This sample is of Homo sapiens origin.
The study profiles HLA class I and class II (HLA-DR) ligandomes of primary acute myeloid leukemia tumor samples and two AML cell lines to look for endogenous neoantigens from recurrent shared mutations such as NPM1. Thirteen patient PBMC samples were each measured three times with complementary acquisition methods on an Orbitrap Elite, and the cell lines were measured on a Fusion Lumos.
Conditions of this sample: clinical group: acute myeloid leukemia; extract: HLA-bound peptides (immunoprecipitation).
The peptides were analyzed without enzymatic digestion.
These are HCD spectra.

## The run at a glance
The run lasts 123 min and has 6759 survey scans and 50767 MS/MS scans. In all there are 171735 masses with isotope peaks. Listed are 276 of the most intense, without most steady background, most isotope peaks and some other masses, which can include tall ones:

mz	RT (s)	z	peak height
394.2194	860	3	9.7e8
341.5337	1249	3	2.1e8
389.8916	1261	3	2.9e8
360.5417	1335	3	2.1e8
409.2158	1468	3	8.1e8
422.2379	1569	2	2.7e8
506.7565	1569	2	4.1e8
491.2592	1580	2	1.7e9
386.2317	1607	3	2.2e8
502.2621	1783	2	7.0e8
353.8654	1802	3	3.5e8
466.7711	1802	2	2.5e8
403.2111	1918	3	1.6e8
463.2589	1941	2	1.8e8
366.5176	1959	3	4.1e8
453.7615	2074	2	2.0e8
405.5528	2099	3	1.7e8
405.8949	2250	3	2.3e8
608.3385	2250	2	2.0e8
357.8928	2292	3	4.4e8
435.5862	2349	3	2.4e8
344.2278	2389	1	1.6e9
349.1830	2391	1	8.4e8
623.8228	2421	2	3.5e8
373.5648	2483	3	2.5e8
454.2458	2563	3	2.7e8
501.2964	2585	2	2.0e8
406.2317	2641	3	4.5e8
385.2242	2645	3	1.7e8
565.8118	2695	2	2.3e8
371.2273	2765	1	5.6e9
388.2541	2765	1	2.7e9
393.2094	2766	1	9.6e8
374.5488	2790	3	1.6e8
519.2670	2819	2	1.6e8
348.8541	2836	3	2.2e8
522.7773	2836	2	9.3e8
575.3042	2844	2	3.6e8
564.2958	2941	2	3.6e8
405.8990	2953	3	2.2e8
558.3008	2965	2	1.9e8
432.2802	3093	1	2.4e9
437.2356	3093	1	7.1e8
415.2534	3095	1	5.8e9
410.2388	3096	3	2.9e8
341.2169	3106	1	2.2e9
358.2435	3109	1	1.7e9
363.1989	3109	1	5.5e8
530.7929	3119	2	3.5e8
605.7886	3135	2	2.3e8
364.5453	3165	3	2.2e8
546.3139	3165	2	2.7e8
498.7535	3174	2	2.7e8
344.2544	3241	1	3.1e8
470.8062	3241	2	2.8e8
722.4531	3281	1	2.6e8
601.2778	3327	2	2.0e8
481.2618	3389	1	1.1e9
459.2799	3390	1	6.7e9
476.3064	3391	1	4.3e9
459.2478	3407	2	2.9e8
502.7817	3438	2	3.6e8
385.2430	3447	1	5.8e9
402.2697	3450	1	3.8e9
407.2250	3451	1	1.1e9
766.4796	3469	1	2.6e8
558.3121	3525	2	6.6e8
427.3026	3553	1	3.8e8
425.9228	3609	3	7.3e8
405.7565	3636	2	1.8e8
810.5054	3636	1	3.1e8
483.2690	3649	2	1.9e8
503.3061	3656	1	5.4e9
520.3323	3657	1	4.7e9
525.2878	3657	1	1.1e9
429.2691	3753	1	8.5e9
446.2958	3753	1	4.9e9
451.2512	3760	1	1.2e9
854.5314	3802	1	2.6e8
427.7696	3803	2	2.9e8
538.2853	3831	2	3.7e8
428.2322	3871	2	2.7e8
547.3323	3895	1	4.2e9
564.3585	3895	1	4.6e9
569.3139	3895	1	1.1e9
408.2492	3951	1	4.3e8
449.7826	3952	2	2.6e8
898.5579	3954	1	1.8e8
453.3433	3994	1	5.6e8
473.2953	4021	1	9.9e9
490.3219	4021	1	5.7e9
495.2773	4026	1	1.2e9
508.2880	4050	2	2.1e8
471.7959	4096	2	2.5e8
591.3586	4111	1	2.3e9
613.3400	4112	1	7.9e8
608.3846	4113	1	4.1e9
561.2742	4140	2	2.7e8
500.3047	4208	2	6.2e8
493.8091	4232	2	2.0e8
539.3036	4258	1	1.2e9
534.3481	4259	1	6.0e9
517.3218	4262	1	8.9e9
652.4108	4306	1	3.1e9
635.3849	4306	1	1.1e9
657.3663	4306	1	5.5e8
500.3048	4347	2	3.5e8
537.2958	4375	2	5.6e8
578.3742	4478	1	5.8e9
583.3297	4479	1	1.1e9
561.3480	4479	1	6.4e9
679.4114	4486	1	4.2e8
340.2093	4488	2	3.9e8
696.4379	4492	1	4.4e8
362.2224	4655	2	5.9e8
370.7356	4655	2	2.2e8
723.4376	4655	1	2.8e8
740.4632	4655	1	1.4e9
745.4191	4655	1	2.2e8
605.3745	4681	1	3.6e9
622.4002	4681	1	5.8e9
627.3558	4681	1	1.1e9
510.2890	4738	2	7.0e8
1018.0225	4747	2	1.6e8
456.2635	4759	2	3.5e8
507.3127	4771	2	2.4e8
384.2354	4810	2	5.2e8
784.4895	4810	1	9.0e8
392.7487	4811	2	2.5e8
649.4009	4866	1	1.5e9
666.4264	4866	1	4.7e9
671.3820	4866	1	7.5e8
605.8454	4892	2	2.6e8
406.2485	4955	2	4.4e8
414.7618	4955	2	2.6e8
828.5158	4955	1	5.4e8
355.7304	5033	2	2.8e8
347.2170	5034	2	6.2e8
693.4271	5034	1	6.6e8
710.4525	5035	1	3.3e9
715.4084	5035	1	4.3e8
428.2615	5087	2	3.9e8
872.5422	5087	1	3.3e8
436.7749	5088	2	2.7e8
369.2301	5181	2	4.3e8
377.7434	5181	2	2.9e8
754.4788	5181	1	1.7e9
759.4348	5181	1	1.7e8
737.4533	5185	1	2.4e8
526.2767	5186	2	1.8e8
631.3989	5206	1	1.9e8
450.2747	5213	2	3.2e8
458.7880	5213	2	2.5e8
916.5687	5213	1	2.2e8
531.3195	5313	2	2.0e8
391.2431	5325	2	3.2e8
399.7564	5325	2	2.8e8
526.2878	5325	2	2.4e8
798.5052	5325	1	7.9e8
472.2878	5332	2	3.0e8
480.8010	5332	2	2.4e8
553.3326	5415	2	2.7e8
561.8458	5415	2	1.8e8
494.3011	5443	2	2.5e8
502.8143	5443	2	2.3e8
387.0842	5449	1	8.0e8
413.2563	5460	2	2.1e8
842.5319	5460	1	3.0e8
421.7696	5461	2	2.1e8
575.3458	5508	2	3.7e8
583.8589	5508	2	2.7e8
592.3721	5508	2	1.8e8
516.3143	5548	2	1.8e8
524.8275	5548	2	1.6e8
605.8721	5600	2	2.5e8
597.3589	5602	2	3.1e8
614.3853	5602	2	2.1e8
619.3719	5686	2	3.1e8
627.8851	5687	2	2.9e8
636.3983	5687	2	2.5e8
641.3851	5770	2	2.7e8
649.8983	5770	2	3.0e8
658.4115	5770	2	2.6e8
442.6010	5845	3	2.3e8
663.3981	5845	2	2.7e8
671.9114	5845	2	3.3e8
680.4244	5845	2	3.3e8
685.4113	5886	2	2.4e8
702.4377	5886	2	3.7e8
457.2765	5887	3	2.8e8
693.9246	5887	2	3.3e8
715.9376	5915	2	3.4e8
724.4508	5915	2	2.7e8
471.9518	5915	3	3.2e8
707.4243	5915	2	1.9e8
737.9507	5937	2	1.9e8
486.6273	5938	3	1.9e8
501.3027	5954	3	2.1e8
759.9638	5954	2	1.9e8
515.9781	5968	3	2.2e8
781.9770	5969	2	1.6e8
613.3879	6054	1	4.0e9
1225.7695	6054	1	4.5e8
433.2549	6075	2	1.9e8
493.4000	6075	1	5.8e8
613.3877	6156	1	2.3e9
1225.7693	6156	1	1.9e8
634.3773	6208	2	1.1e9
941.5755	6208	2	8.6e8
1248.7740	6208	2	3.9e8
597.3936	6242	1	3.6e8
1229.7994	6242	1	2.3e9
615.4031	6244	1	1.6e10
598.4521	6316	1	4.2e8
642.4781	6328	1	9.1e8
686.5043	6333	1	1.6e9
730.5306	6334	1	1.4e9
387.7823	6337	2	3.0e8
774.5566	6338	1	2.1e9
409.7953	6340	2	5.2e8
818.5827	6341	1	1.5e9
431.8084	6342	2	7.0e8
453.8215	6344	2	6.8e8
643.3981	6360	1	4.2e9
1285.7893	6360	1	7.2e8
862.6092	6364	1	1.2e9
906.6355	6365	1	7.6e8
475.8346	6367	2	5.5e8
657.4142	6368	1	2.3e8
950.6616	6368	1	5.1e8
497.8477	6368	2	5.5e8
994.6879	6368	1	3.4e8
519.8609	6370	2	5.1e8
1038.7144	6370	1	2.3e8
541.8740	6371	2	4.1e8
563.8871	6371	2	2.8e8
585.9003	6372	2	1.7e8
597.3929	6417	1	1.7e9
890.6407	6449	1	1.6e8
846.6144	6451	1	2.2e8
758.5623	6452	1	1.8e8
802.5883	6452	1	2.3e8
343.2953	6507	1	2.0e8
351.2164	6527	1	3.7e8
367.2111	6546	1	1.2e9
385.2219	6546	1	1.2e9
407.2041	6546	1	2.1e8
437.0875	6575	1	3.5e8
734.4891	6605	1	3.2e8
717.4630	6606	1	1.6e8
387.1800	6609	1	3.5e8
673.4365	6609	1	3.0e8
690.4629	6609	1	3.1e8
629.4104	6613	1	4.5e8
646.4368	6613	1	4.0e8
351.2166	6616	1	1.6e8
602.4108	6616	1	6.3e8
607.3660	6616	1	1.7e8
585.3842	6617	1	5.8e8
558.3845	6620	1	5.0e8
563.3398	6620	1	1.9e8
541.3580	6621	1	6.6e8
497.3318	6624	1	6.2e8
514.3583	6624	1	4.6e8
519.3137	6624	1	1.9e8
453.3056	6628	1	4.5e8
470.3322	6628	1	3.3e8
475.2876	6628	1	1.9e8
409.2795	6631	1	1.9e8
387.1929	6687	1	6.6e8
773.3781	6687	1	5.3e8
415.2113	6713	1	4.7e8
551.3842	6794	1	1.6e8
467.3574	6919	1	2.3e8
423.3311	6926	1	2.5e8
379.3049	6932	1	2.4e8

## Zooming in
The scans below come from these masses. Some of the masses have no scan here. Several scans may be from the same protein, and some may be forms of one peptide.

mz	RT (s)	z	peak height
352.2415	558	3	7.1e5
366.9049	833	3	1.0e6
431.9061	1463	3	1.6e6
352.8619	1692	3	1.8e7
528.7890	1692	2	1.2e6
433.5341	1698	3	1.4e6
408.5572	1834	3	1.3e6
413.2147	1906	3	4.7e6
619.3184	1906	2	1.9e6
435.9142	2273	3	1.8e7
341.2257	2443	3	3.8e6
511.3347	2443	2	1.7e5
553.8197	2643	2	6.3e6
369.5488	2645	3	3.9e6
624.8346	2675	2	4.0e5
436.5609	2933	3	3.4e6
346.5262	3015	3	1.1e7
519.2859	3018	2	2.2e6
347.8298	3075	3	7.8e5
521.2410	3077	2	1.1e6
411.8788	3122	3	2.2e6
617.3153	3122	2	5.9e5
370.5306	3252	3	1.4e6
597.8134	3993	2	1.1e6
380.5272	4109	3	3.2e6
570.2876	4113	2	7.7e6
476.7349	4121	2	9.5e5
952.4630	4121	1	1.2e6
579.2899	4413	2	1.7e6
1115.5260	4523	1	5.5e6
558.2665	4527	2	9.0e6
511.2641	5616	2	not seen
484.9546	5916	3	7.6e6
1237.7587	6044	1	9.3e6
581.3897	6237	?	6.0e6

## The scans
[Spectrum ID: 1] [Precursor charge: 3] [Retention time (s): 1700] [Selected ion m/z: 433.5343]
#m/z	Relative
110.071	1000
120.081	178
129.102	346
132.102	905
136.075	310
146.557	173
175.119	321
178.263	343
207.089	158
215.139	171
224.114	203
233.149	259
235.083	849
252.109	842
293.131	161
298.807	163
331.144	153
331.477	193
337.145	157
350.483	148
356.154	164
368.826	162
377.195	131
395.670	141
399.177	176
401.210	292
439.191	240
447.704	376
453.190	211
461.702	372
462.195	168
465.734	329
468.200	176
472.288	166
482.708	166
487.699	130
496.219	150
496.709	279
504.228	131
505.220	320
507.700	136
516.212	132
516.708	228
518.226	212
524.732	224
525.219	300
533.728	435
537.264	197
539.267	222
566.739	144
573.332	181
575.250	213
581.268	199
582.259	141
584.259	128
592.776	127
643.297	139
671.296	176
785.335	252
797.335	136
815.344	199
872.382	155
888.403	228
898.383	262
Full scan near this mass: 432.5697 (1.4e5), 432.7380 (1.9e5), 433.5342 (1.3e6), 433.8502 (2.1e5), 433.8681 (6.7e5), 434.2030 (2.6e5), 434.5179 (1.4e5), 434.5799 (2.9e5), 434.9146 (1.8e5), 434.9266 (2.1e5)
Assignments:
- y1 +L, 132.102
- y2 +T, 233.149
- y10^2, 592.776
- b2 +NH, 252.109
- b3 +F, 399.177
- b6 +DRD, 785.335
- b7^2 +H, 461.702
- b8^2 +S, 505.220
- b9^2 +G, 533.728
- b10^2 +T, 584.259
- y2-H2O, 215.139
- b2-NH3, 235.083
- b7-NH3^2, 453.190
- b8-H2O^2, 496.219
- b8-NH3^2, 496.709
- b9-NH3^2, 525.219
- b10-H2O^2, 575.250
- a2, 224.114
- imm(H), 110.071
- imm(F), 120.081
Proposed sequence: NHFDRDHSGTL
Estimated probability: 99%

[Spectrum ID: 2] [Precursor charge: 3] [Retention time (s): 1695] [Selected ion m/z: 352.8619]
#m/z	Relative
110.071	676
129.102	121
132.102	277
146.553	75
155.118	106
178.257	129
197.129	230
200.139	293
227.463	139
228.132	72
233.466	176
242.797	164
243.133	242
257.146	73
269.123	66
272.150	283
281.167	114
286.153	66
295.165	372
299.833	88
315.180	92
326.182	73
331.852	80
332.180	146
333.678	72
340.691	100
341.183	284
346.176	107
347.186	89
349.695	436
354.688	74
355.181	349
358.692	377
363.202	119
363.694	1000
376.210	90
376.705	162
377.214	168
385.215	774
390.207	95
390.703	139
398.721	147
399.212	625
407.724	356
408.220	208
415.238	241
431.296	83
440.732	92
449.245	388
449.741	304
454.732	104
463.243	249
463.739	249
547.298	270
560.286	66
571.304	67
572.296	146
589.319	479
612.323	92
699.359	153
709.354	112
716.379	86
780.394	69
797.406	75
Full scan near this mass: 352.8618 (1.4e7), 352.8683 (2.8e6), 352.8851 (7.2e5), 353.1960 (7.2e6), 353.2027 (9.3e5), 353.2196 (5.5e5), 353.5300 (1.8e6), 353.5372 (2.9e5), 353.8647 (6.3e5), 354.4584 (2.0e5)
Assignments:
- y1 +L, 132.102
- b2 +ER, 286.153
- b4 +FR, 589.319
- b4^2, 295.165
- b5^2 +H, 363.694
- b6^2 +A, 399.212
- b7^2 +Q, 463.243
- y2-NH3, 243.133
- b2-NH3, 269.123
- b4-H2O, 571.304
- b4-NH3, 572.296
- b5-NH3, 709.354
- b5-H2O^2, 354.688
- b5-NH3^2, 355.181
- b6-NH3, 780.394
- b6-H2O^2, 390.207
- b6-NH3^2, 390.703
- b7-NH3^2, 454.732
- precursor-NH3^3, 347.186
- imm(H), 110.071
Proposed sequence: ERFRHAQL
Estimated probability: 98%

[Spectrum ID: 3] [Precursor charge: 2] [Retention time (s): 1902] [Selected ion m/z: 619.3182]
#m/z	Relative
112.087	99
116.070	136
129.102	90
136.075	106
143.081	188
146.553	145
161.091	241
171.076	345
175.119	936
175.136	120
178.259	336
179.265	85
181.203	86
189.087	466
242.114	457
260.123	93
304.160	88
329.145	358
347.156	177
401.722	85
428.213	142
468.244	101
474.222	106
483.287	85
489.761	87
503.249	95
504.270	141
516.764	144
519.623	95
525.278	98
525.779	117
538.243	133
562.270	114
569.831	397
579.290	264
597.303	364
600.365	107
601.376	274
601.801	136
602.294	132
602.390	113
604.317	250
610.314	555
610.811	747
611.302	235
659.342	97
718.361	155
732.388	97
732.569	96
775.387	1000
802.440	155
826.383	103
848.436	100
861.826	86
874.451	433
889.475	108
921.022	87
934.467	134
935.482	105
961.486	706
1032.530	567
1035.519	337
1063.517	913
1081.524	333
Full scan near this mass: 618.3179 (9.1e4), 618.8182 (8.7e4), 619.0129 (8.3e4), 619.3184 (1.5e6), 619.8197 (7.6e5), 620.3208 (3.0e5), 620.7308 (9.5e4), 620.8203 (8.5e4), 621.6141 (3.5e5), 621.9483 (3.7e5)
Assignments:
- y1 +R, 175.119
- y2 +E, 304.160
- y4 +FQ, 579.290
- y8^2, 489.761
- y9^2 +A, 525.278
- b2 +ST, 189.087
- b3 +A, 260.123
- b4 +S, 347.156
- b6 +VG, 503.249
- b7 +R, 659.342
- b9 +FQ, 934.467
- b10 +E, 1063.517
- y4-NH3, 562.270
- y5-NH3, 718.361
- y6-NH3, 775.387
- y7-NH3, 874.451
- y8-NH3, 961.486
- y9-NH3, 1032.530
- y9-NH3^2, 516.764
- b2-H2O, 171.076
- b3-H2O, 242.114
- b4-H2O, 329.145
- b5-H2O, 428.213
- a2, 161.091
- a10, 1035.519
- precursor-H2O^2, 610.314
- precursor-NH3^2, 610.811
- imm(R-NH3), 112.087
- y9^2 M+1, 525.779
Proposed sequence: STASVGRFQER
Estimated probability: 99%

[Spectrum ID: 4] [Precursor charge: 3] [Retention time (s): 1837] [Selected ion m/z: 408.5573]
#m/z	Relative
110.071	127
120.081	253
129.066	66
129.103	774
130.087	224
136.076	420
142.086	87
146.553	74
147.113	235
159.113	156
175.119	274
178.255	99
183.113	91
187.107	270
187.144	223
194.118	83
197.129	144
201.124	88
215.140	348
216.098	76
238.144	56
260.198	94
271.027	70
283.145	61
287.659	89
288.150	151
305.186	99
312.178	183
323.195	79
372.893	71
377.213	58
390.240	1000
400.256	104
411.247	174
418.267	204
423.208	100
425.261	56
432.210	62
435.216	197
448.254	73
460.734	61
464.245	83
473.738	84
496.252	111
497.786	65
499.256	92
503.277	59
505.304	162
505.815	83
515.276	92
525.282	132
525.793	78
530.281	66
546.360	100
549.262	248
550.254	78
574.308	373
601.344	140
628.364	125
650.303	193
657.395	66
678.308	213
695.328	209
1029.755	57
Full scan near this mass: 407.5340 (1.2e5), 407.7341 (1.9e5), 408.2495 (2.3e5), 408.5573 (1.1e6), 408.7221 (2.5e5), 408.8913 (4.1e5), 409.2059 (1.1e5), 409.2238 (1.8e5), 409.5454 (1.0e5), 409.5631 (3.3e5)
Assignments:
- y1 +K, 147.113
- y2 +L, 260.198
- y4 +GT, 418.267
- y5 +K, 546.360
- b2 +RM, 288.150
- b3 +F, 435.216
- b4 +N, 549.262
- b5 +E, 678.308
- b7^2 +KG, 432.210
- y1-H2O, 129.103
- y1-NH3, 130.087
- y4-H2O, 400.256
- y4-NH3^2, 201.124
- y6-H2O, 657.395
- y9-H2O^2, 525.282
- b7-H2O^2, 423.208
- b8-H2O^2, 473.738
- b9-H2O^2, 530.281
- imm(F), 120.081
Proposed sequence: RMFNEKGTLK
Estimated probability: 99%

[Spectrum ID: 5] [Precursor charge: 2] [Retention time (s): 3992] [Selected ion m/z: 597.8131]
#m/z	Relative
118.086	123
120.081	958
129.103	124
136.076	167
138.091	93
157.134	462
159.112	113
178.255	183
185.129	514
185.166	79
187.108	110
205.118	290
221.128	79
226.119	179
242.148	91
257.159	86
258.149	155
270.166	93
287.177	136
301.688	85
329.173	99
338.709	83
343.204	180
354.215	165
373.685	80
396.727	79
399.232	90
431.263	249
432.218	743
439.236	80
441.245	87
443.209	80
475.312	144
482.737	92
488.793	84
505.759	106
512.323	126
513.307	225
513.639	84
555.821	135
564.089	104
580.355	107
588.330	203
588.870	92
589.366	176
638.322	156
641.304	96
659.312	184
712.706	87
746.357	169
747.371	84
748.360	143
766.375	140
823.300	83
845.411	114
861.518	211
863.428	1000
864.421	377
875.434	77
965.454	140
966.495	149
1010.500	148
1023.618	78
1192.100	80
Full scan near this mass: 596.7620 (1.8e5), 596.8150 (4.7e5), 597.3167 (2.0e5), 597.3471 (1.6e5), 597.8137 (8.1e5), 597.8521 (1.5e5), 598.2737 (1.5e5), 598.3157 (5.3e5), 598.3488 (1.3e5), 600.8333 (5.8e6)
Assignments:
- y1 +V, 118.086
- y2 +S, 205.118
- y6, 638.322
- y7 +Q, 766.375
- y8 +P, 863.428
- y8^2, 432.218
- y9 +F, 1010.500
- y9^2, 505.759
- b2 +AL, 185.129
- b6^2, 343.204
- y2-H2O, 187.108
- y7-H2O, 748.360
- y8-H2O, 845.411
- a2, 157.134
- int PQ, 226.119
- int QK, 257.159
- int PQK, 354.215
- int PQKS, 441.245
- imm(F), 120.081
Proposed sequence: ALFPQKSSMSV
Estimated probability: 99%

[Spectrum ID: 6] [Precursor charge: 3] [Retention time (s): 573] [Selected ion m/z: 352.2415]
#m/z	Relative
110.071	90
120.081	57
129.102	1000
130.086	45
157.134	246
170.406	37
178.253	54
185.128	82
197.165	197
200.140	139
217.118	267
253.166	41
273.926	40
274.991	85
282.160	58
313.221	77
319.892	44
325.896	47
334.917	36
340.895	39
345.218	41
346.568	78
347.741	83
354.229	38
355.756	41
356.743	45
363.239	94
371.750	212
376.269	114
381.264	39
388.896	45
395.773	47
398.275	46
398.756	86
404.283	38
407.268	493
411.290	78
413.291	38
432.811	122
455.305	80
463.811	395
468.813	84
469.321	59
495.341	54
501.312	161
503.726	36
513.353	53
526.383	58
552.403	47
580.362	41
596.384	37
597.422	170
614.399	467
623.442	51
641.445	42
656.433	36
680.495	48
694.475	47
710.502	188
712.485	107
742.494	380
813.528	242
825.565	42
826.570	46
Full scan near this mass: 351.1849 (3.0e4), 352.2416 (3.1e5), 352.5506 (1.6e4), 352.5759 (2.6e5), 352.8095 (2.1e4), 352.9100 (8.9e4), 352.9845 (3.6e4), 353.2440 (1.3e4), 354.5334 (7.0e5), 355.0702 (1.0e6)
Assignments:
- y2 +PT, 217.118
- y4 +RK, 501.312
- y5 +I, 614.399
- y6 +K, 742.494
- y6^2, 371.750
- y7 +A, 813.528
- y7^2, 407.268
- y8^2 +L, 463.811
- b3 +KLA, 313.221
- b6 +KIR, 710.502
- b6^2, 355.756
- y5-H2O, 596.384
- y6-NH3^2, 363.239
- y7-NH3^2, 398.756
- b7-NH3^2, 411.290
- precursor-NH3^3, 346.568
- int LA-CO, 157.134
- int LA, 185.128
- int AK, 200.140
- int AKIR, 469.321
- int IRKP, 495.341
- int KIRK, 526.383
Proposed sequence: KLAKIRKPT
Estimated probability: 99%

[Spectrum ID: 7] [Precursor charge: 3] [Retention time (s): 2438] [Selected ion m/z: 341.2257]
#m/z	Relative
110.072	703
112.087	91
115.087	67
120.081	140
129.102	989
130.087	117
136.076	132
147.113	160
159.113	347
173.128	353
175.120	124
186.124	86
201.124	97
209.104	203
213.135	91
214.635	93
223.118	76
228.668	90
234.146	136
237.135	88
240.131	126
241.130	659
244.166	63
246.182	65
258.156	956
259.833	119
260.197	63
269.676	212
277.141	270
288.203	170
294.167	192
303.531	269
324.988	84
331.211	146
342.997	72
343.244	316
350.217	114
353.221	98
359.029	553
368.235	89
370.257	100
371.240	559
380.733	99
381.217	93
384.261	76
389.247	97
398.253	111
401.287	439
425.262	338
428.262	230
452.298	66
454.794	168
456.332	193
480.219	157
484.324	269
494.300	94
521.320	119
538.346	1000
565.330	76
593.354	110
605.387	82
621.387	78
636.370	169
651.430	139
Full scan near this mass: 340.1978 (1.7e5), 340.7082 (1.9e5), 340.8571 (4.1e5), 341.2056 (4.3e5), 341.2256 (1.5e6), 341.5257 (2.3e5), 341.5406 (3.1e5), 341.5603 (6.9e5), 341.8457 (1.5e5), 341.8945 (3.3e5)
Assignments:
- y3 +RLL, 401.287
- y4 +H, 538.346
- y4^2, 269.676
- y5 +I, 651.430
- b2 +TR, 258.156
- b3 +I, 371.240
- b3^2, 186.124
- b4 +I, 484.324
- b5 +H, 621.387
- b6^2 +R, 389.247
- y3-NH3, 384.261
- y4-NH3, 521.320
- y7-NH3^2, 452.298
- b2-NH3, 241.130
- b6-NH3^2, 380.733
- a3, 343.244
- a4, 456.332
- int HR, 294.167
- imm(H), 110.072
- imm(R-NH3), 112.087
Proposed sequence: TRIIHRLL
Estimated probability: 95%

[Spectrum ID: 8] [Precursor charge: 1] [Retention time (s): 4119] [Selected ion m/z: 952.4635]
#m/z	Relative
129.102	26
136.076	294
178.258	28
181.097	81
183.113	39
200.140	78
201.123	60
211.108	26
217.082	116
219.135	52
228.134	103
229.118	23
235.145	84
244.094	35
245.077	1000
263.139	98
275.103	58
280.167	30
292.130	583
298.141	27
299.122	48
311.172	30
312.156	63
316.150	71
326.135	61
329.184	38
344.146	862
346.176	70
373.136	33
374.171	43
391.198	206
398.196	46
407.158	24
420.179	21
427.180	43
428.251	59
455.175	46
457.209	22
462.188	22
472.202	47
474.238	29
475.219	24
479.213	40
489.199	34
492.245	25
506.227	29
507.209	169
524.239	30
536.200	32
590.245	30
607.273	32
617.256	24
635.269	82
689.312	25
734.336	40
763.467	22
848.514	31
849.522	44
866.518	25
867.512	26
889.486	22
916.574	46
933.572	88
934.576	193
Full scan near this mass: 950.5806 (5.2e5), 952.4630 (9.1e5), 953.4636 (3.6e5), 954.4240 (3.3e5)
Assignments:
- y2 +TV, 219.135
- b2 +DE, 245.077
- b3 +V, 344.146
- b4 +Y, 507.209
- b5 +Q, 635.269
- b6 +V, 734.336
- y2-H2O, 201.123
- y4-H2O, 428.251
- b4-H2O, 489.199
- b5-H2O, 617.256
- a2, 217.082
- a3, 316.150
- a4, 479.213
- a5, 607.273
- int QV-CO, 200.140
- int EV-H2O, 211.108
- int QV, 228.134
- int EV, 229.118
- int VY-CO, 235.145
- int VY, 263.139
- int YQ, 292.130
- int QVT-H2O, 311.172
- int QVT, 329.184
- int VYQ, 391.198
- int YQVT, 492.245
- imm(Y), 136.076
Proposed sequence: DEVYQVTV
Estimated probability: 99%

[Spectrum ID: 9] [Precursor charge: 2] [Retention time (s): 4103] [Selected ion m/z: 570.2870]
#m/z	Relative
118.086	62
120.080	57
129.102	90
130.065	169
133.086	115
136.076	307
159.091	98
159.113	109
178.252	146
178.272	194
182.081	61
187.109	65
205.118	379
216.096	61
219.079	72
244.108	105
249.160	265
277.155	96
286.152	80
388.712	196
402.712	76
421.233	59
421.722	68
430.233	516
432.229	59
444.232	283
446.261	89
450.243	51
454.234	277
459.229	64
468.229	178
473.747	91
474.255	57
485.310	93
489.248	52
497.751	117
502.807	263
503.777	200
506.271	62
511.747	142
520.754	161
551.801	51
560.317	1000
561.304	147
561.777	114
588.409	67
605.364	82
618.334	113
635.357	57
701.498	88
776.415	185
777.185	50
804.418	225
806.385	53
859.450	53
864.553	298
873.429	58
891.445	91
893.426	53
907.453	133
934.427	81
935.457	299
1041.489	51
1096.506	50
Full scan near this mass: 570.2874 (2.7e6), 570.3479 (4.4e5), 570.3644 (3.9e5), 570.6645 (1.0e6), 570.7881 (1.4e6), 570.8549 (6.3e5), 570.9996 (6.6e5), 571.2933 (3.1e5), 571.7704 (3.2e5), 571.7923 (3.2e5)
Assignments:
- y1 +V, 118.086
- y2 +S, 205.118
- b2 +ER, 286.152
- b5 +FKG, 618.334
- b6 +W, 804.418
- b6^2, 402.712
- b7 +M, 935.457
- b7^2, 468.229
- b8^2 +S, 511.747
- y2-H2O, 187.109
- b7-H2O^2, 459.229
- a6, 776.415
- precursor-NH3^2, 561.777
- imm(F), 120.080
- imm(W), 159.091
Proposed sequence: ERFKGWMSV
Estimated probability: 99%

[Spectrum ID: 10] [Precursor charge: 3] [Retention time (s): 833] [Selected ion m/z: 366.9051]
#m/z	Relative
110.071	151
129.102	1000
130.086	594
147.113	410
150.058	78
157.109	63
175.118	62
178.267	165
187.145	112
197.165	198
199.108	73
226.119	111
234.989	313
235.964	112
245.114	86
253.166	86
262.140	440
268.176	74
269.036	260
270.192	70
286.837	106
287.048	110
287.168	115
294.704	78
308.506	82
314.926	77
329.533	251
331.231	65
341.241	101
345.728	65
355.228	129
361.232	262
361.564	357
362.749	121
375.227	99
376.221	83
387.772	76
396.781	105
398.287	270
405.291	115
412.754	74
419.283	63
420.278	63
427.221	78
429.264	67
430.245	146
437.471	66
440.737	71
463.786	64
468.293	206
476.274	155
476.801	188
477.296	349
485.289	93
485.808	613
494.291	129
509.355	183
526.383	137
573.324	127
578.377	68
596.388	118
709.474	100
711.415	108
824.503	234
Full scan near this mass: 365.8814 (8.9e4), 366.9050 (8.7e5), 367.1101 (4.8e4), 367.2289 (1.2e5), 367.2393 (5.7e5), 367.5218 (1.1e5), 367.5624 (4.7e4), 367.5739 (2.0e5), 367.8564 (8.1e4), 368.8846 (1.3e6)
Assignments:
- y1 +K, 147.113
- y2 +D, 262.140
- y3 +L, 375.227
- y4 +T, 476.274
- y5 +P, 573.324
- y5^2, 287.168
- y7^2 +RK, 429.264
- y8^2 +I, 485.808
- b3 +KIR, 398.287
- b4 +K, 526.383
- b6^2 +PT, 362.749
- b7^2 +L, 419.283
- b8^2 +D, 476.801
- y1-H2O, 129.102
- y1-NH3, 130.086
- y2-NH3, 245.114
- y8-NH3^2, 477.296
- b4-NH3, 509.355
- b8-NH3^2, 468.293
- precursor-NH3^3, 361.232
- int PT, 199.108
- int IR, 270.192
- int PTLD, 427.221
Proposed sequence: KIRKPTLDK
Estimated probability: 99%

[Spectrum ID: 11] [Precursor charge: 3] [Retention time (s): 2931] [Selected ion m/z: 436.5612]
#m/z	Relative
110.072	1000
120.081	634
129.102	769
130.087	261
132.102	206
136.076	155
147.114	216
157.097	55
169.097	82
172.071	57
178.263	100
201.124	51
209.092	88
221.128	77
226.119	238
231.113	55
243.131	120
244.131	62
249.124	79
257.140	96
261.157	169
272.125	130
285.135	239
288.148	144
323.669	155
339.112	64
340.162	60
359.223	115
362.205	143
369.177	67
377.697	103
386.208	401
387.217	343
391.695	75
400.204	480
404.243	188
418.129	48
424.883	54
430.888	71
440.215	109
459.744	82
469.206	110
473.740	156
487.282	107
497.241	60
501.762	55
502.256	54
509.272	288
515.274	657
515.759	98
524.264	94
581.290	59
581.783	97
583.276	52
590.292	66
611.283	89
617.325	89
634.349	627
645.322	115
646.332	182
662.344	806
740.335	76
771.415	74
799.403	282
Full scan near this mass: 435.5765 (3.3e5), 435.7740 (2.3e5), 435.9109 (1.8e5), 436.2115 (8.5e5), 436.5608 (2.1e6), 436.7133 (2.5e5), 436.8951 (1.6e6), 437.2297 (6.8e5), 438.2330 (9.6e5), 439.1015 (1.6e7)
Assignments:
- y1 +K, 147.114
- y2 +N, 261.157
- y3 +T, 362.205
- y4 +F, 509.272
- y5 +H, 646.332
- y5^2, 323.669
- b2 +RM, 288.148
- b3 +V, 387.217
- b4 +Q, 515.274
- b5 +F, 662.344
- b6 +H, 799.403
- b6^2, 400.204
- b7^2 +F, 473.740
- b8^2 +T, 524.264
- b9^2 +N, 581.290
- y1-H2O, 129.102
- y1-NH3, 130.087
- y2-NH3, 244.131
- y8-H2O^2, 501.762
- y8-NH3^2, 502.256
- b5-NH3, 645.322
- b6-NH3^2, 391.695
- a3, 359.223
- a4, 487.282
- a5, 634.349
- precursor-NH3^3, 430.888
- int FT-CO, 221.128
- int FT-H2O, 231.113
- int FT, 249.124
- int FH-CO, 257.140
- int FH, 285.135
- imm(H), 110.072
- imm(F), 120.081
Proposed sequence: RMVQFHFTNK
Estimated probability: 99%

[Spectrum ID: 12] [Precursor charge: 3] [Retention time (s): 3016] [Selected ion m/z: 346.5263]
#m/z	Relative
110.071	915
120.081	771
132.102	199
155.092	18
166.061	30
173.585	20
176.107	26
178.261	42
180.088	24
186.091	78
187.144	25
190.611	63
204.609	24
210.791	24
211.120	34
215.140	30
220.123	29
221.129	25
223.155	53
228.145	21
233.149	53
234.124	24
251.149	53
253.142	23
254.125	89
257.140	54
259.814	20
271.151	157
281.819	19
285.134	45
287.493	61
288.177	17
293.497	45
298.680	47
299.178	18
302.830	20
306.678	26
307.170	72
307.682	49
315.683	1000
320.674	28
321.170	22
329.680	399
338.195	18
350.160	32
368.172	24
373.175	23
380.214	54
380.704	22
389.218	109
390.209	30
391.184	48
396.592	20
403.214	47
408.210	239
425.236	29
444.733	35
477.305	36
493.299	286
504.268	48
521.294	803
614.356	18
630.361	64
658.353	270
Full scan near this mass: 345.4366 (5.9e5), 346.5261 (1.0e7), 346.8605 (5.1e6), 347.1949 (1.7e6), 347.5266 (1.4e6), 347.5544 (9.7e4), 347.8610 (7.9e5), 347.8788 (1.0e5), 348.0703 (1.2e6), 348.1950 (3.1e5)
Assignments:
- y1 +L, 132.102
- y2 +T, 233.149
- y3 +F, 380.214
- y5 +LH, 630.361
- y5^2, 315.683
- y5^3, 210.791
- b2 +NR, 271.151
- b3 +H, 408.210
- b3^2, 204.609
- b4 +L, 521.294
- b5 +H, 658.353
- b5^2, 329.680
- b6^2 +F, 403.214
- y2-H2O, 215.140
- y5-H2O^2, 306.678
- b2-H2O, 253.142
- b2-NH3, 254.125
- b3-NH3, 391.184
- b4-NH3, 504.268
- b5-H2O^2, 320.674
- b5-NH3^2, 321.170
- b7-H2O^2, 444.733
- a4, 493.299
- int HL-CO, 223.155
- int HL, 251.149
- int HF-CO, 257.140
- int HF, 285.134
- imm(H), 110.071
- imm(F), 120.081
Proposed sequence: NRHLHFTL
Estimated probability: 99%

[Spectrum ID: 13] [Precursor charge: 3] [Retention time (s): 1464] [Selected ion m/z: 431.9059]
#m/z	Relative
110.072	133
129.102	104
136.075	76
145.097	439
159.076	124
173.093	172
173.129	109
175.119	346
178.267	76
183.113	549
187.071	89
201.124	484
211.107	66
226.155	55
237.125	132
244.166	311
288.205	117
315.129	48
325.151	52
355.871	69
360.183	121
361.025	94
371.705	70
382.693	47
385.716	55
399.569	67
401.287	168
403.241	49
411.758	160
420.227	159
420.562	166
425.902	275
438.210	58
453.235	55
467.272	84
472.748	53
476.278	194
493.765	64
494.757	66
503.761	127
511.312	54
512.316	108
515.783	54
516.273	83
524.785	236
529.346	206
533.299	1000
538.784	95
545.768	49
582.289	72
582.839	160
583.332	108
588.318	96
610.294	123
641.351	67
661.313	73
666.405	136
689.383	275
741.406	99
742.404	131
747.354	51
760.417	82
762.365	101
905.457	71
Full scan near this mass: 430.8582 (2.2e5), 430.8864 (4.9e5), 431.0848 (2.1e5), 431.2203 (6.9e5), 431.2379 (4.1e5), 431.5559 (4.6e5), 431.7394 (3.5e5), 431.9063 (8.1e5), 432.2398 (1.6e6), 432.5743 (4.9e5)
Assignments:
- y1 +R, 175.119
- y2 +L, 288.205
- y3 +I, 401.287
- y4 +Q, 529.346
- y5 +H, 666.405
- y6^2 +R, 411.758
- y7^2 +E, 476.278
- y8^2 +N, 533.299
- y8^3, 355.871
- y9^2 +V, 582.839
- b8^2, 503.761
- y4-NH3, 512.316
- y6-NH3^2, 403.241
- y7-H2O^2, 467.272
- y8-NH3^2, 524.785
- b2-H2O, 211.107
- b3-H2O, 325.151
- b5-H2O, 610.294
- b6-H2O, 747.354
- b7-H2O^2, 438.210
- b8-H2O^2, 494.757
- a2, 201.124
- precursor-H2O^3, 425.902
- imm(H), 110.072
Proposed sequence: EVNERHQILR
Estimated probability: 99%

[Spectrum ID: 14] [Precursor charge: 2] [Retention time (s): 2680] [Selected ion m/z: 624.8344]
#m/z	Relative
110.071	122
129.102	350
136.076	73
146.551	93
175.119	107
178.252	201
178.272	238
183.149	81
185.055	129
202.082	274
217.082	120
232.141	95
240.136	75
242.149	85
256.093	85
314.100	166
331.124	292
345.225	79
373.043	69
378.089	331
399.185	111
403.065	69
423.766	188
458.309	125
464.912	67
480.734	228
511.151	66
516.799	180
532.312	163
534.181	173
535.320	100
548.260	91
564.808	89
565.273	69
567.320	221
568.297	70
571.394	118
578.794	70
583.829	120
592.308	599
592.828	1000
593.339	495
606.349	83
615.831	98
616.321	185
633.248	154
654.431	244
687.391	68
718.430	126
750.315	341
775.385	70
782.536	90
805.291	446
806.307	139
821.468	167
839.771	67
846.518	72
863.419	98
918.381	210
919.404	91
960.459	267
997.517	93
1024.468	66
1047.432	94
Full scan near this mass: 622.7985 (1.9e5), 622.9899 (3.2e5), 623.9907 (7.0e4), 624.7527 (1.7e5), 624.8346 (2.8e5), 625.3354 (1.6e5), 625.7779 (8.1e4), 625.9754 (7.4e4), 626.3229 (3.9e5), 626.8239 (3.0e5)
Assignments:
- y1 +R, 175.119
- y2 +G, 232.141
- y3 +I, 345.225
- y4 +L, 458.309
- y5 +I, 571.394
- y6 +M(+15.99), 718.430
- y7 +K, 846.518
- y7^2, 423.766
- y9^2 +GE, 516.799
- y10^2 +T, 567.320
- b2 +DT, 217.082
- y6-CH4SO, 654.431
- y10-CH4SO^2, 535.320
- b3-H2O, 256.093
- precursor-H2O^2, 615.831
- precursor-NH3^2, 616.321
Proposed sequence: DTGEKM(+15.99)ILIGR
Estimated probability: 99%

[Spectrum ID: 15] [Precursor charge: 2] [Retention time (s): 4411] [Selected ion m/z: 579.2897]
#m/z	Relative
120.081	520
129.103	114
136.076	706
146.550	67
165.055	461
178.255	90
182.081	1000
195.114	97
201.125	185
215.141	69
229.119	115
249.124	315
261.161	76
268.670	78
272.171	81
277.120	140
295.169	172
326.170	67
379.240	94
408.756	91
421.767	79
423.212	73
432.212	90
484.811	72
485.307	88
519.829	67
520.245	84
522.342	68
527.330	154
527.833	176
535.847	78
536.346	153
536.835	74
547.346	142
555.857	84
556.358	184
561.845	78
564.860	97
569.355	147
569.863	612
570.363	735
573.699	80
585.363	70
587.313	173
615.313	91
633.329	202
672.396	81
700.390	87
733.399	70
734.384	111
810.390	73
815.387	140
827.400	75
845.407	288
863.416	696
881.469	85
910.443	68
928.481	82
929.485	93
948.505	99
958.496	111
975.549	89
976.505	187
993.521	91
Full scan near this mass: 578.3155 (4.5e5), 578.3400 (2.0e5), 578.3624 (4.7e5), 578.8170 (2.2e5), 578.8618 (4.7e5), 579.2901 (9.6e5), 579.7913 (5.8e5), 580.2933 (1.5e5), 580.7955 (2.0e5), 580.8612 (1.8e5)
Assignments:
- y1 +Y, 182.081
- y2 +I, 295.169
- y7, 881.469
- b2 +FE, 277.120
- b4 +DK, 520.245
- b5 +L, 633.329
- b6 +T, 734.384
- b7 +E, 863.416
- b7^2, 432.212
- b8 +I, 976.505
- b5-H2O, 615.313
- b7-H2O, 845.407
- b7-H2O^2, 423.212
- b8-H2O, 958.496
- a2, 249.124
- a8, 948.505
- int LT, 215.141
- imm(F), 120.081
- imm(Y), 136.076
Proposed sequence: FEDKLTEIY
Estimated probability: 99%

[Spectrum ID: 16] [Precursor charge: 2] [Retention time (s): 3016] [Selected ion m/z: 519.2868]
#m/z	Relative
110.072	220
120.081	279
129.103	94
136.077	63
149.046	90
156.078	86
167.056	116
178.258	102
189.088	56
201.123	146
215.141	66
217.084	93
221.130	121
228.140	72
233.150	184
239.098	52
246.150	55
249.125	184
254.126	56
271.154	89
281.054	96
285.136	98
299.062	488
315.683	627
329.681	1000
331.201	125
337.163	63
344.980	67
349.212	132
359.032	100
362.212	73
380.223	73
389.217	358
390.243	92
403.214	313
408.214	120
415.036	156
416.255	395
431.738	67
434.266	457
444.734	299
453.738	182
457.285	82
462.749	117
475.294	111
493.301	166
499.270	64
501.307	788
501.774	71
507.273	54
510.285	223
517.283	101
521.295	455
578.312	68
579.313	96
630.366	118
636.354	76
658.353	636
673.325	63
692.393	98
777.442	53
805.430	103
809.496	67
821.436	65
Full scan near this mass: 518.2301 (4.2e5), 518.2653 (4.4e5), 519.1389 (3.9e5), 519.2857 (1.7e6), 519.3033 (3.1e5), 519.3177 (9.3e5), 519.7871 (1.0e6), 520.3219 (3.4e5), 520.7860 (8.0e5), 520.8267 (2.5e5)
Same neutral mass as scan 12, at another charge and at about the same time. Recurring here: that scan's b4, b5, b5^2, b6^2, y2, y3, y5 and y5^2.
Assignments:
- y2 +TL, 233.150
- y3 +F, 380.223
- y4 +H, 517.283
- y5 +L, 630.366
- y5^2, 315.683
- b2 +NR, 271.154
- b3 +H, 408.214
- b4 +L, 521.295
- b5 +H, 658.353
- b5^2, 329.681
- b6 +F, 805.430
- b6^2, 403.214
- b7^2 +T, 453.738
- y2-H2O, 215.141
- y3-H2O, 362.212
- y4-H2O, 499.270
- b2-NH3, 254.126
- b7-H2O^2, 444.734
- a4, 493.301
- precursor-H2O^2, 510.285
- int FT-CO, 221.130
- int FT, 249.125
- int HF, 285.136
- imm(H), 110.072
- imm(F), 120.081
Proposed sequence: NRHLHFTL
Estimated probability: 99%

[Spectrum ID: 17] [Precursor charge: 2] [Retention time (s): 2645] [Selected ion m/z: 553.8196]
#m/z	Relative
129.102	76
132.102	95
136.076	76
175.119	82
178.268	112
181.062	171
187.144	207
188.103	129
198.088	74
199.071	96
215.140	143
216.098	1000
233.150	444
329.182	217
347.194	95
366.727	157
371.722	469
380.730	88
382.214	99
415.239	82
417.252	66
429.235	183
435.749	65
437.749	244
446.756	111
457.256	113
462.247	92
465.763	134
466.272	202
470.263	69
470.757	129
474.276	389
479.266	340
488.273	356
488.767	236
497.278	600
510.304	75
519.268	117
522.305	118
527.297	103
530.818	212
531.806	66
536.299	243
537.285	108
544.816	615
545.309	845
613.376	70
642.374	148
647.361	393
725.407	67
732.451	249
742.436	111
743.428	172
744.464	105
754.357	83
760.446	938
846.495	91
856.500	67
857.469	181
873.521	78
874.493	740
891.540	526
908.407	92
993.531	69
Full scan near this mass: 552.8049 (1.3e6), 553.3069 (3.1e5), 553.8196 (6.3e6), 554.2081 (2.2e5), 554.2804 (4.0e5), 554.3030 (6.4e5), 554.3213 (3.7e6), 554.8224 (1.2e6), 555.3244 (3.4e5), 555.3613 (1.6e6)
Assignments:
- y1 +L, 132.102
- y2 +T, 233.150
- y3 +N, 347.194
- y7, 891.540
- y8^2 +Q, 510.304
- b2 +SQ, 216.098
- b4 +FR, 519.268
- b5 +K, 647.361
- b6 +I, 760.446
- b6^2, 380.730
- b7 +N, 874.493
- b7^2, 437.749
- b8^2 +T, 488.273
- y2-H2O, 215.140
- y3-H2O, 329.182
- b2-H2O, 198.088
- b2-NH3, 199.071
- b6-H2O, 742.436
- b6-H2O^2, 371.722
- b7-NH3, 857.469
- b7-NH3^2, 429.235
- b8-H2O^2, 479.266
- a2, 188.103
- a6, 732.451
- a7, 846.495
- precursor-H2O^2, 544.816
- precursor-NH3^2, 545.309
Proposed sequence: SQFRKINTL
Estimated probability: 99%

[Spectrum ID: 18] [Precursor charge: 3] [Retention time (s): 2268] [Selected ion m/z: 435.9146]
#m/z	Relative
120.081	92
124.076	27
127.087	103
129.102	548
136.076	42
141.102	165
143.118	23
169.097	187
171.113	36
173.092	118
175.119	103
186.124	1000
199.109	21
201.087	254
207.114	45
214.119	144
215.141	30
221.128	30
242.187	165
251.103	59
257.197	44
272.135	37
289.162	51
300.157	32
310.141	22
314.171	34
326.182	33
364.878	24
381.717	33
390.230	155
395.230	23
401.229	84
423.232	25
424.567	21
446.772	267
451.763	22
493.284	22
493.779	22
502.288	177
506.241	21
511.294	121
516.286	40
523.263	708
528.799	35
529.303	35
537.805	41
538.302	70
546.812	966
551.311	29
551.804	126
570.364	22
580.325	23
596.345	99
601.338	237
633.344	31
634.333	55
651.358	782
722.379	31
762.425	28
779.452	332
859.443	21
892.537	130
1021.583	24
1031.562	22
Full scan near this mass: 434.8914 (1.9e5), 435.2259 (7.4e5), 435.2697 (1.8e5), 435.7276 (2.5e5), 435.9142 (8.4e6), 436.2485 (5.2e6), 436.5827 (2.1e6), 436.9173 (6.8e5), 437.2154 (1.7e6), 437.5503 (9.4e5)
Assignments:
- y1 +R, 175.119
- y2 +N, 289.162
- y4 +SF, 523.263
- y5 +K, 651.358
- y5^2, 326.182
- y6 +K, 779.452
- y6^2, 390.230
- y7 +L, 892.537
- y7^2, 446.772
- y8 +E, 1021.583
- y8^2, 511.294
- y9^2 +A, 546.812
- y9^3, 364.878
- y10^2 +V, 596.345
- b2 +NV, 214.119
- y2-NH3, 272.135
- y4-NH3, 506.241
- y5-H2O, 633.344
- y5-NH3, 634.333
- y6-NH3, 762.425
- y6-NH3^2, 381.717
- y8-H2O^2, 502.288
- y9-H2O^2, 537.805
- y9-NH3^2, 538.302
- a2, 186.124
- int VA-CO, 143.118
- int VA, 171.113
- int AE-CO, 173.092
- int AE, 201.087
- int LK, 242.187
- int KK, 257.197
- int VAE, 300.157
- int AEL, 314.171
- imm(F), 120.081
Proposed sequence: NVAELKKSFNR
Estimated probability: 99%

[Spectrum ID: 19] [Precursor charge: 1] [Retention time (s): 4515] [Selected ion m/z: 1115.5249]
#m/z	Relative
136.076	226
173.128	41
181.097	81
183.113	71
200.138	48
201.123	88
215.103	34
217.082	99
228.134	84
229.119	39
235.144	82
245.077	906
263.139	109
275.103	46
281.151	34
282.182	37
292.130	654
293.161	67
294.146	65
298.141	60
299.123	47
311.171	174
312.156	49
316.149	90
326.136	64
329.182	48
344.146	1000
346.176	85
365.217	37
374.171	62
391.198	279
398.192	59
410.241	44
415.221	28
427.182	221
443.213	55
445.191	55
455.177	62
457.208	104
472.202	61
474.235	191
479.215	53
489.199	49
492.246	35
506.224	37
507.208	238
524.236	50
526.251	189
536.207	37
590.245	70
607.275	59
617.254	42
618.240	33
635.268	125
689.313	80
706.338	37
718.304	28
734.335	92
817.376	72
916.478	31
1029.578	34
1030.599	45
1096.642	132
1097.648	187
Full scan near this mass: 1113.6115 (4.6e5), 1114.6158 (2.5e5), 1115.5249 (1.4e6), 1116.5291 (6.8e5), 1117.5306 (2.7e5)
Against scan 8, the neutral mass is about 163.06 Da heavier. Shared peaks include scan 8's b2, b3, b4, b5 and b6.
Assignments:
- y2 +VY, 281.151
- b2 +DE, 245.077
- b3 +V, 344.146
- b4 +Y, 507.208
- b5 +Q, 635.268
- b6 +V, 734.335
- y2-H2O, 263.139
- b4-H2O, 489.199
- b5-H2O, 617.254
- b5-NH3, 618.240
- b7-H2O, 817.376
- a2, 217.082
- a3, 316.149
- a4, 479.215
- a5, 607.275
- a6, 706.338
- int VT-CO, 173.128
- int VT-H2O, 183.113
- int QV-CO, 200.138
- int VT, 201.123
- int QV, 228.134
- int EV, 229.119
- int YQ, 292.130
- int QVT-H2O, 311.171
- int QVT, 329.182
- int VYQ, 391.198
- int YQVT, 492.246
- imm(Y), 136.076
Proposed sequence: DEVYQVTVY
Estimated probability: 99%

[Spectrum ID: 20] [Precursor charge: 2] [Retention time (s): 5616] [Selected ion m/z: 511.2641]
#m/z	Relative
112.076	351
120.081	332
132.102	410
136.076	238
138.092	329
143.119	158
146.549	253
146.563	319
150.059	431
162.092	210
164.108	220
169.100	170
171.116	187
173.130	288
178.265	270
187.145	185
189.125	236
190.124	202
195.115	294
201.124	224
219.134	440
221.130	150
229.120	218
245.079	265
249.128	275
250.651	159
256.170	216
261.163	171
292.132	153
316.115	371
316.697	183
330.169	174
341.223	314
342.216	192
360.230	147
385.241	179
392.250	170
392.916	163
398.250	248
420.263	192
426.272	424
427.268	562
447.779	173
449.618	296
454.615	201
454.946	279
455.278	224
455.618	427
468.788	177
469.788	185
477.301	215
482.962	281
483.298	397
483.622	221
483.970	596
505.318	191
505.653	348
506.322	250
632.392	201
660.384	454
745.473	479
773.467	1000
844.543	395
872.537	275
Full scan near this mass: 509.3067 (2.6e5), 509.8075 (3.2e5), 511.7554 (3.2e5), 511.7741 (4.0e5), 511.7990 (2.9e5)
Assignments: no assignments
Proposed sequence: no peptide assigned

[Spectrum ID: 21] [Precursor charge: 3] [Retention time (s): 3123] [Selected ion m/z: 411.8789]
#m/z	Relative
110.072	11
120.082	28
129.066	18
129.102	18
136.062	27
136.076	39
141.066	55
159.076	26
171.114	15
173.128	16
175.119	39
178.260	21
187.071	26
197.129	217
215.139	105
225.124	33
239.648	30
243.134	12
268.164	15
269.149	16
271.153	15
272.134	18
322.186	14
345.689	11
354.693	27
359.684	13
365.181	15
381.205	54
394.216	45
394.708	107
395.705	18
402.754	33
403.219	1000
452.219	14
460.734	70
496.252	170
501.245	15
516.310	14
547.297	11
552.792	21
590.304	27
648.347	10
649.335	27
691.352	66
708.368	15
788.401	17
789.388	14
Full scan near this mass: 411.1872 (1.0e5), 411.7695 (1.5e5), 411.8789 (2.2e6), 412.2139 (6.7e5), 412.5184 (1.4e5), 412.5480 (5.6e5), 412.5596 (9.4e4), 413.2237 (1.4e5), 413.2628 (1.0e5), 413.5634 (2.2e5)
Assignments:
- y1 +R, 175.119
- y2 +F, 322.186
- y3^2 +R, 239.648
- y5^2 +TE, 354.693
- y6^2 +P, 403.219
- y7^2 +D, 460.734
- y8^2 +A, 496.252
- y9^2 +L, 552.792
- b2 +EL, 243.134
- y4-NH3, 590.304
- y5-NH3, 691.352
- y5-H2O^2, 345.689
- y6-NH3, 788.401
- y6-H2O^2, 394.216
- y6-NH3^2, 394.708
- y7-NH3^2, 452.219
- b2-H2O, 225.124
- a2, 215.139
- int AD-CO, 159.076
- int AD, 187.071
- imm(F), 120.082
Proposed sequence: ELADPTERFR
Estimated probability: 99%

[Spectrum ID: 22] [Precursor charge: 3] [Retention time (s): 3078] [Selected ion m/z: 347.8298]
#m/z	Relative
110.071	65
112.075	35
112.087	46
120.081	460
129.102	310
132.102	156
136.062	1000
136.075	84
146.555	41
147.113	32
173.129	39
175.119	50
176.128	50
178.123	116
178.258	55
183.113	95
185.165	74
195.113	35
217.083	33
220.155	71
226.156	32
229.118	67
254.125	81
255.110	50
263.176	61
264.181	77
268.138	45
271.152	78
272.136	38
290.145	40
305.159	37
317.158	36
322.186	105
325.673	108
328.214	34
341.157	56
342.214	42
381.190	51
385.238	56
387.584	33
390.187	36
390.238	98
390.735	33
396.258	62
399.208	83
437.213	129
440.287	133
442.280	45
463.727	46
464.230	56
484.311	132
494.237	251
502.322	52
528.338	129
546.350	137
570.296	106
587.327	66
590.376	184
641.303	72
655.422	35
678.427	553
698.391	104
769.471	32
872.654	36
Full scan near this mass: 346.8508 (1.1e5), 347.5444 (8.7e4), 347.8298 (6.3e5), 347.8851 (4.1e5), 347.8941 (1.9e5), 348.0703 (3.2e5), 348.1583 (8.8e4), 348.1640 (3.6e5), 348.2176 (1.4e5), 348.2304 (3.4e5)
Assignments:
- y2 +RF, 322.186
- y3 +D, 437.213
- y4 +G, 494.237
- y5 +F, 641.303
- y6^2 +R, 399.208
- y7^2 +E, 463.727
- y2-NH3, 305.159
- a2, 217.083
- imm(R-NH3), 112.087
- imm(F), 120.081
Proposed sequence: DERFGDRF
Estimated probability: 99%

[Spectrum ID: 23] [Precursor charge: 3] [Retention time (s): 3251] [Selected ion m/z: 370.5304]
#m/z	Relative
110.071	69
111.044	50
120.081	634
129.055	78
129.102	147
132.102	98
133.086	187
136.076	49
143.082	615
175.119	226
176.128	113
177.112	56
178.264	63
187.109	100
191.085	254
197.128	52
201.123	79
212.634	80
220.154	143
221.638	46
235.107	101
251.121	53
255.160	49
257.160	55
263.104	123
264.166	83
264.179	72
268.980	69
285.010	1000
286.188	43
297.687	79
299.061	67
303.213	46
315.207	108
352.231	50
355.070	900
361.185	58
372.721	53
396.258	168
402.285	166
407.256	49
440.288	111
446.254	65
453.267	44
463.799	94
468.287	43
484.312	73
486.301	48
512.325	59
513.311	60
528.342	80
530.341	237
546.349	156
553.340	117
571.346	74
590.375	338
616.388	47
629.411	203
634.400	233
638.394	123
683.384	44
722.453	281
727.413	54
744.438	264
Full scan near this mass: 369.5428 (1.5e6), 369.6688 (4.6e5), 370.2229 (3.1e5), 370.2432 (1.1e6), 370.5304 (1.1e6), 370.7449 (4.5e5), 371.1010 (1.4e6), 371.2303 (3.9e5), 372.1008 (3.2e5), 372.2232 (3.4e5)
Assignments:
- y1 +R, 175.119
- y2 +K, 303.213
- y3 +V, 402.285
- y4 +Q, 530.341
- y5 +V, 629.411
- y5^2, 315.207
- y6 +D, 744.438
- y6^2, 372.721
- y7^2 +F, 446.254
- y2-NH3, 286.188
- y4-NH3, 513.311
- y4-NH3^2, 257.160
- y6-NH3, 727.413
- a2, 191.085
- imm(F), 120.081
Proposed sequence: SMFDVQVKR
Estimated probability: 99%

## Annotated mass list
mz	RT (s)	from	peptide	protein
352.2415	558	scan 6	KLAKIRKPT	HSD17B12
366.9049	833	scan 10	KIRKPTLDK	HSD17B12
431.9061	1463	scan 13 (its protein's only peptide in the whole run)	EVNERHQILR	MRM2 (rests on one peptide)
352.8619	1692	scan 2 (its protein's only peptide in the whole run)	ERFRHAQL	RENBP (rests on one peptide)
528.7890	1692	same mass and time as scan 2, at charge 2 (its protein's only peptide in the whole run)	ERFRHAQL	RENBP (rests on one peptide)
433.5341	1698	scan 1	NHFDRDHSGTL	ACTN1
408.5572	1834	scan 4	RMFNEKGTLK	PXK
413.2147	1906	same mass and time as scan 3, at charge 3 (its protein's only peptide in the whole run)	STASVGRFQER	RRS1 (rests on one peptide)
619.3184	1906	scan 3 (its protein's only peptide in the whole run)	STASVGRFQER	RRS1 (rests on one peptide)
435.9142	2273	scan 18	NVAELKKSFNR	PYGL
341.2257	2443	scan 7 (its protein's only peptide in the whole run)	TRIIHRLL	MBTD1 (rests on one peptide)
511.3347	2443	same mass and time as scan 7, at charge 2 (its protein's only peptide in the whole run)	TRIIHRLL	MBTD1 (rests on one peptide)
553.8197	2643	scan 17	SQFRKINTL	PXK
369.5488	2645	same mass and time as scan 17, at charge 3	SQFRKINTL	PXK
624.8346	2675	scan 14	DTGEKM(+15.99)ILIGR	SFXN1
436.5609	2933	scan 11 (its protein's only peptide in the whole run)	RMVQFHFTNK	MED25 (rests on one peptide)
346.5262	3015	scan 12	NRHLHFTL	PYGL (or a close relative)
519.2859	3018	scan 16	NRHLHFTL	PYGL (or a close relative)
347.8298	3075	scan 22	DERFGDRF	PNP
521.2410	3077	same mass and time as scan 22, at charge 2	DERFGDRF	PNP
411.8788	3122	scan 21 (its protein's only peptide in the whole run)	ELADPTERFR	RNF187 (rests on one peptide)
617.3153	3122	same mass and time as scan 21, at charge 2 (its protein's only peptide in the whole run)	ELADPTERFR	RNF187 (rests on one peptide)
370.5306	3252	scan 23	SMFDVQVKR	PYGL
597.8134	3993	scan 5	ALFPQKSSMSV	SFXN1
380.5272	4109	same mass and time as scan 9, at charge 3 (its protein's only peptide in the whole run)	ERFKGWMSV	STARD8 (rests on one peptide)
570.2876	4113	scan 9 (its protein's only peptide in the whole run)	ERFKGWMSV	STARD8 (rests on one peptide)
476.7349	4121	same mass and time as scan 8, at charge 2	DEVYQVTV	MDM2
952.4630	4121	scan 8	DEVYQVTV	MDM2
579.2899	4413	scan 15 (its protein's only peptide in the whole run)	FEDKLTEIY	TRIM33 (rests on one peptide)
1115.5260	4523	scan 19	DEVYQVTVY	MDM2
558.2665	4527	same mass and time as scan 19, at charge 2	DEVYQVTVY	MDM2
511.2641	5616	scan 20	unassigned	-
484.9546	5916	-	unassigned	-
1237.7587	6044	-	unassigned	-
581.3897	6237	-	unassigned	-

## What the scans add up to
- Scans 4 and 17: 2 peptides of PX domain-containing protein kinase-like protein (PXK, Q7Z7A4). These scans cover residues 226-235 and 322-330 of its 578 residues.
- Scans 5 and 14: 2 peptides of Sideroflexin-1 (SFXN1, Q9H9B4). These scans cover residues 82-92 and 285-295 of its 322 residues.
- Scans 6 and 10: 2 peptides of Very-long-chain 3-oxoacyl-CoA reductase (HSD17B12, Q53GQ0). These scans cover residues 238-249 of its 312 residues.
- Scans 8 and 19: 2 peptides of E3 ubiquitin-protein ligase Mdm2 (MDM2, Q00987). These scans cover residues 273-281 of its 491 residues.
- Scans 12, 16, 18 and 23: 3 peptides of Glycogen phosphorylase, liver form (PYGL, P06737). These scans cover residues 24-40 and 562-570 of its 847 residues. 1 of the peptides could also come from a close relative.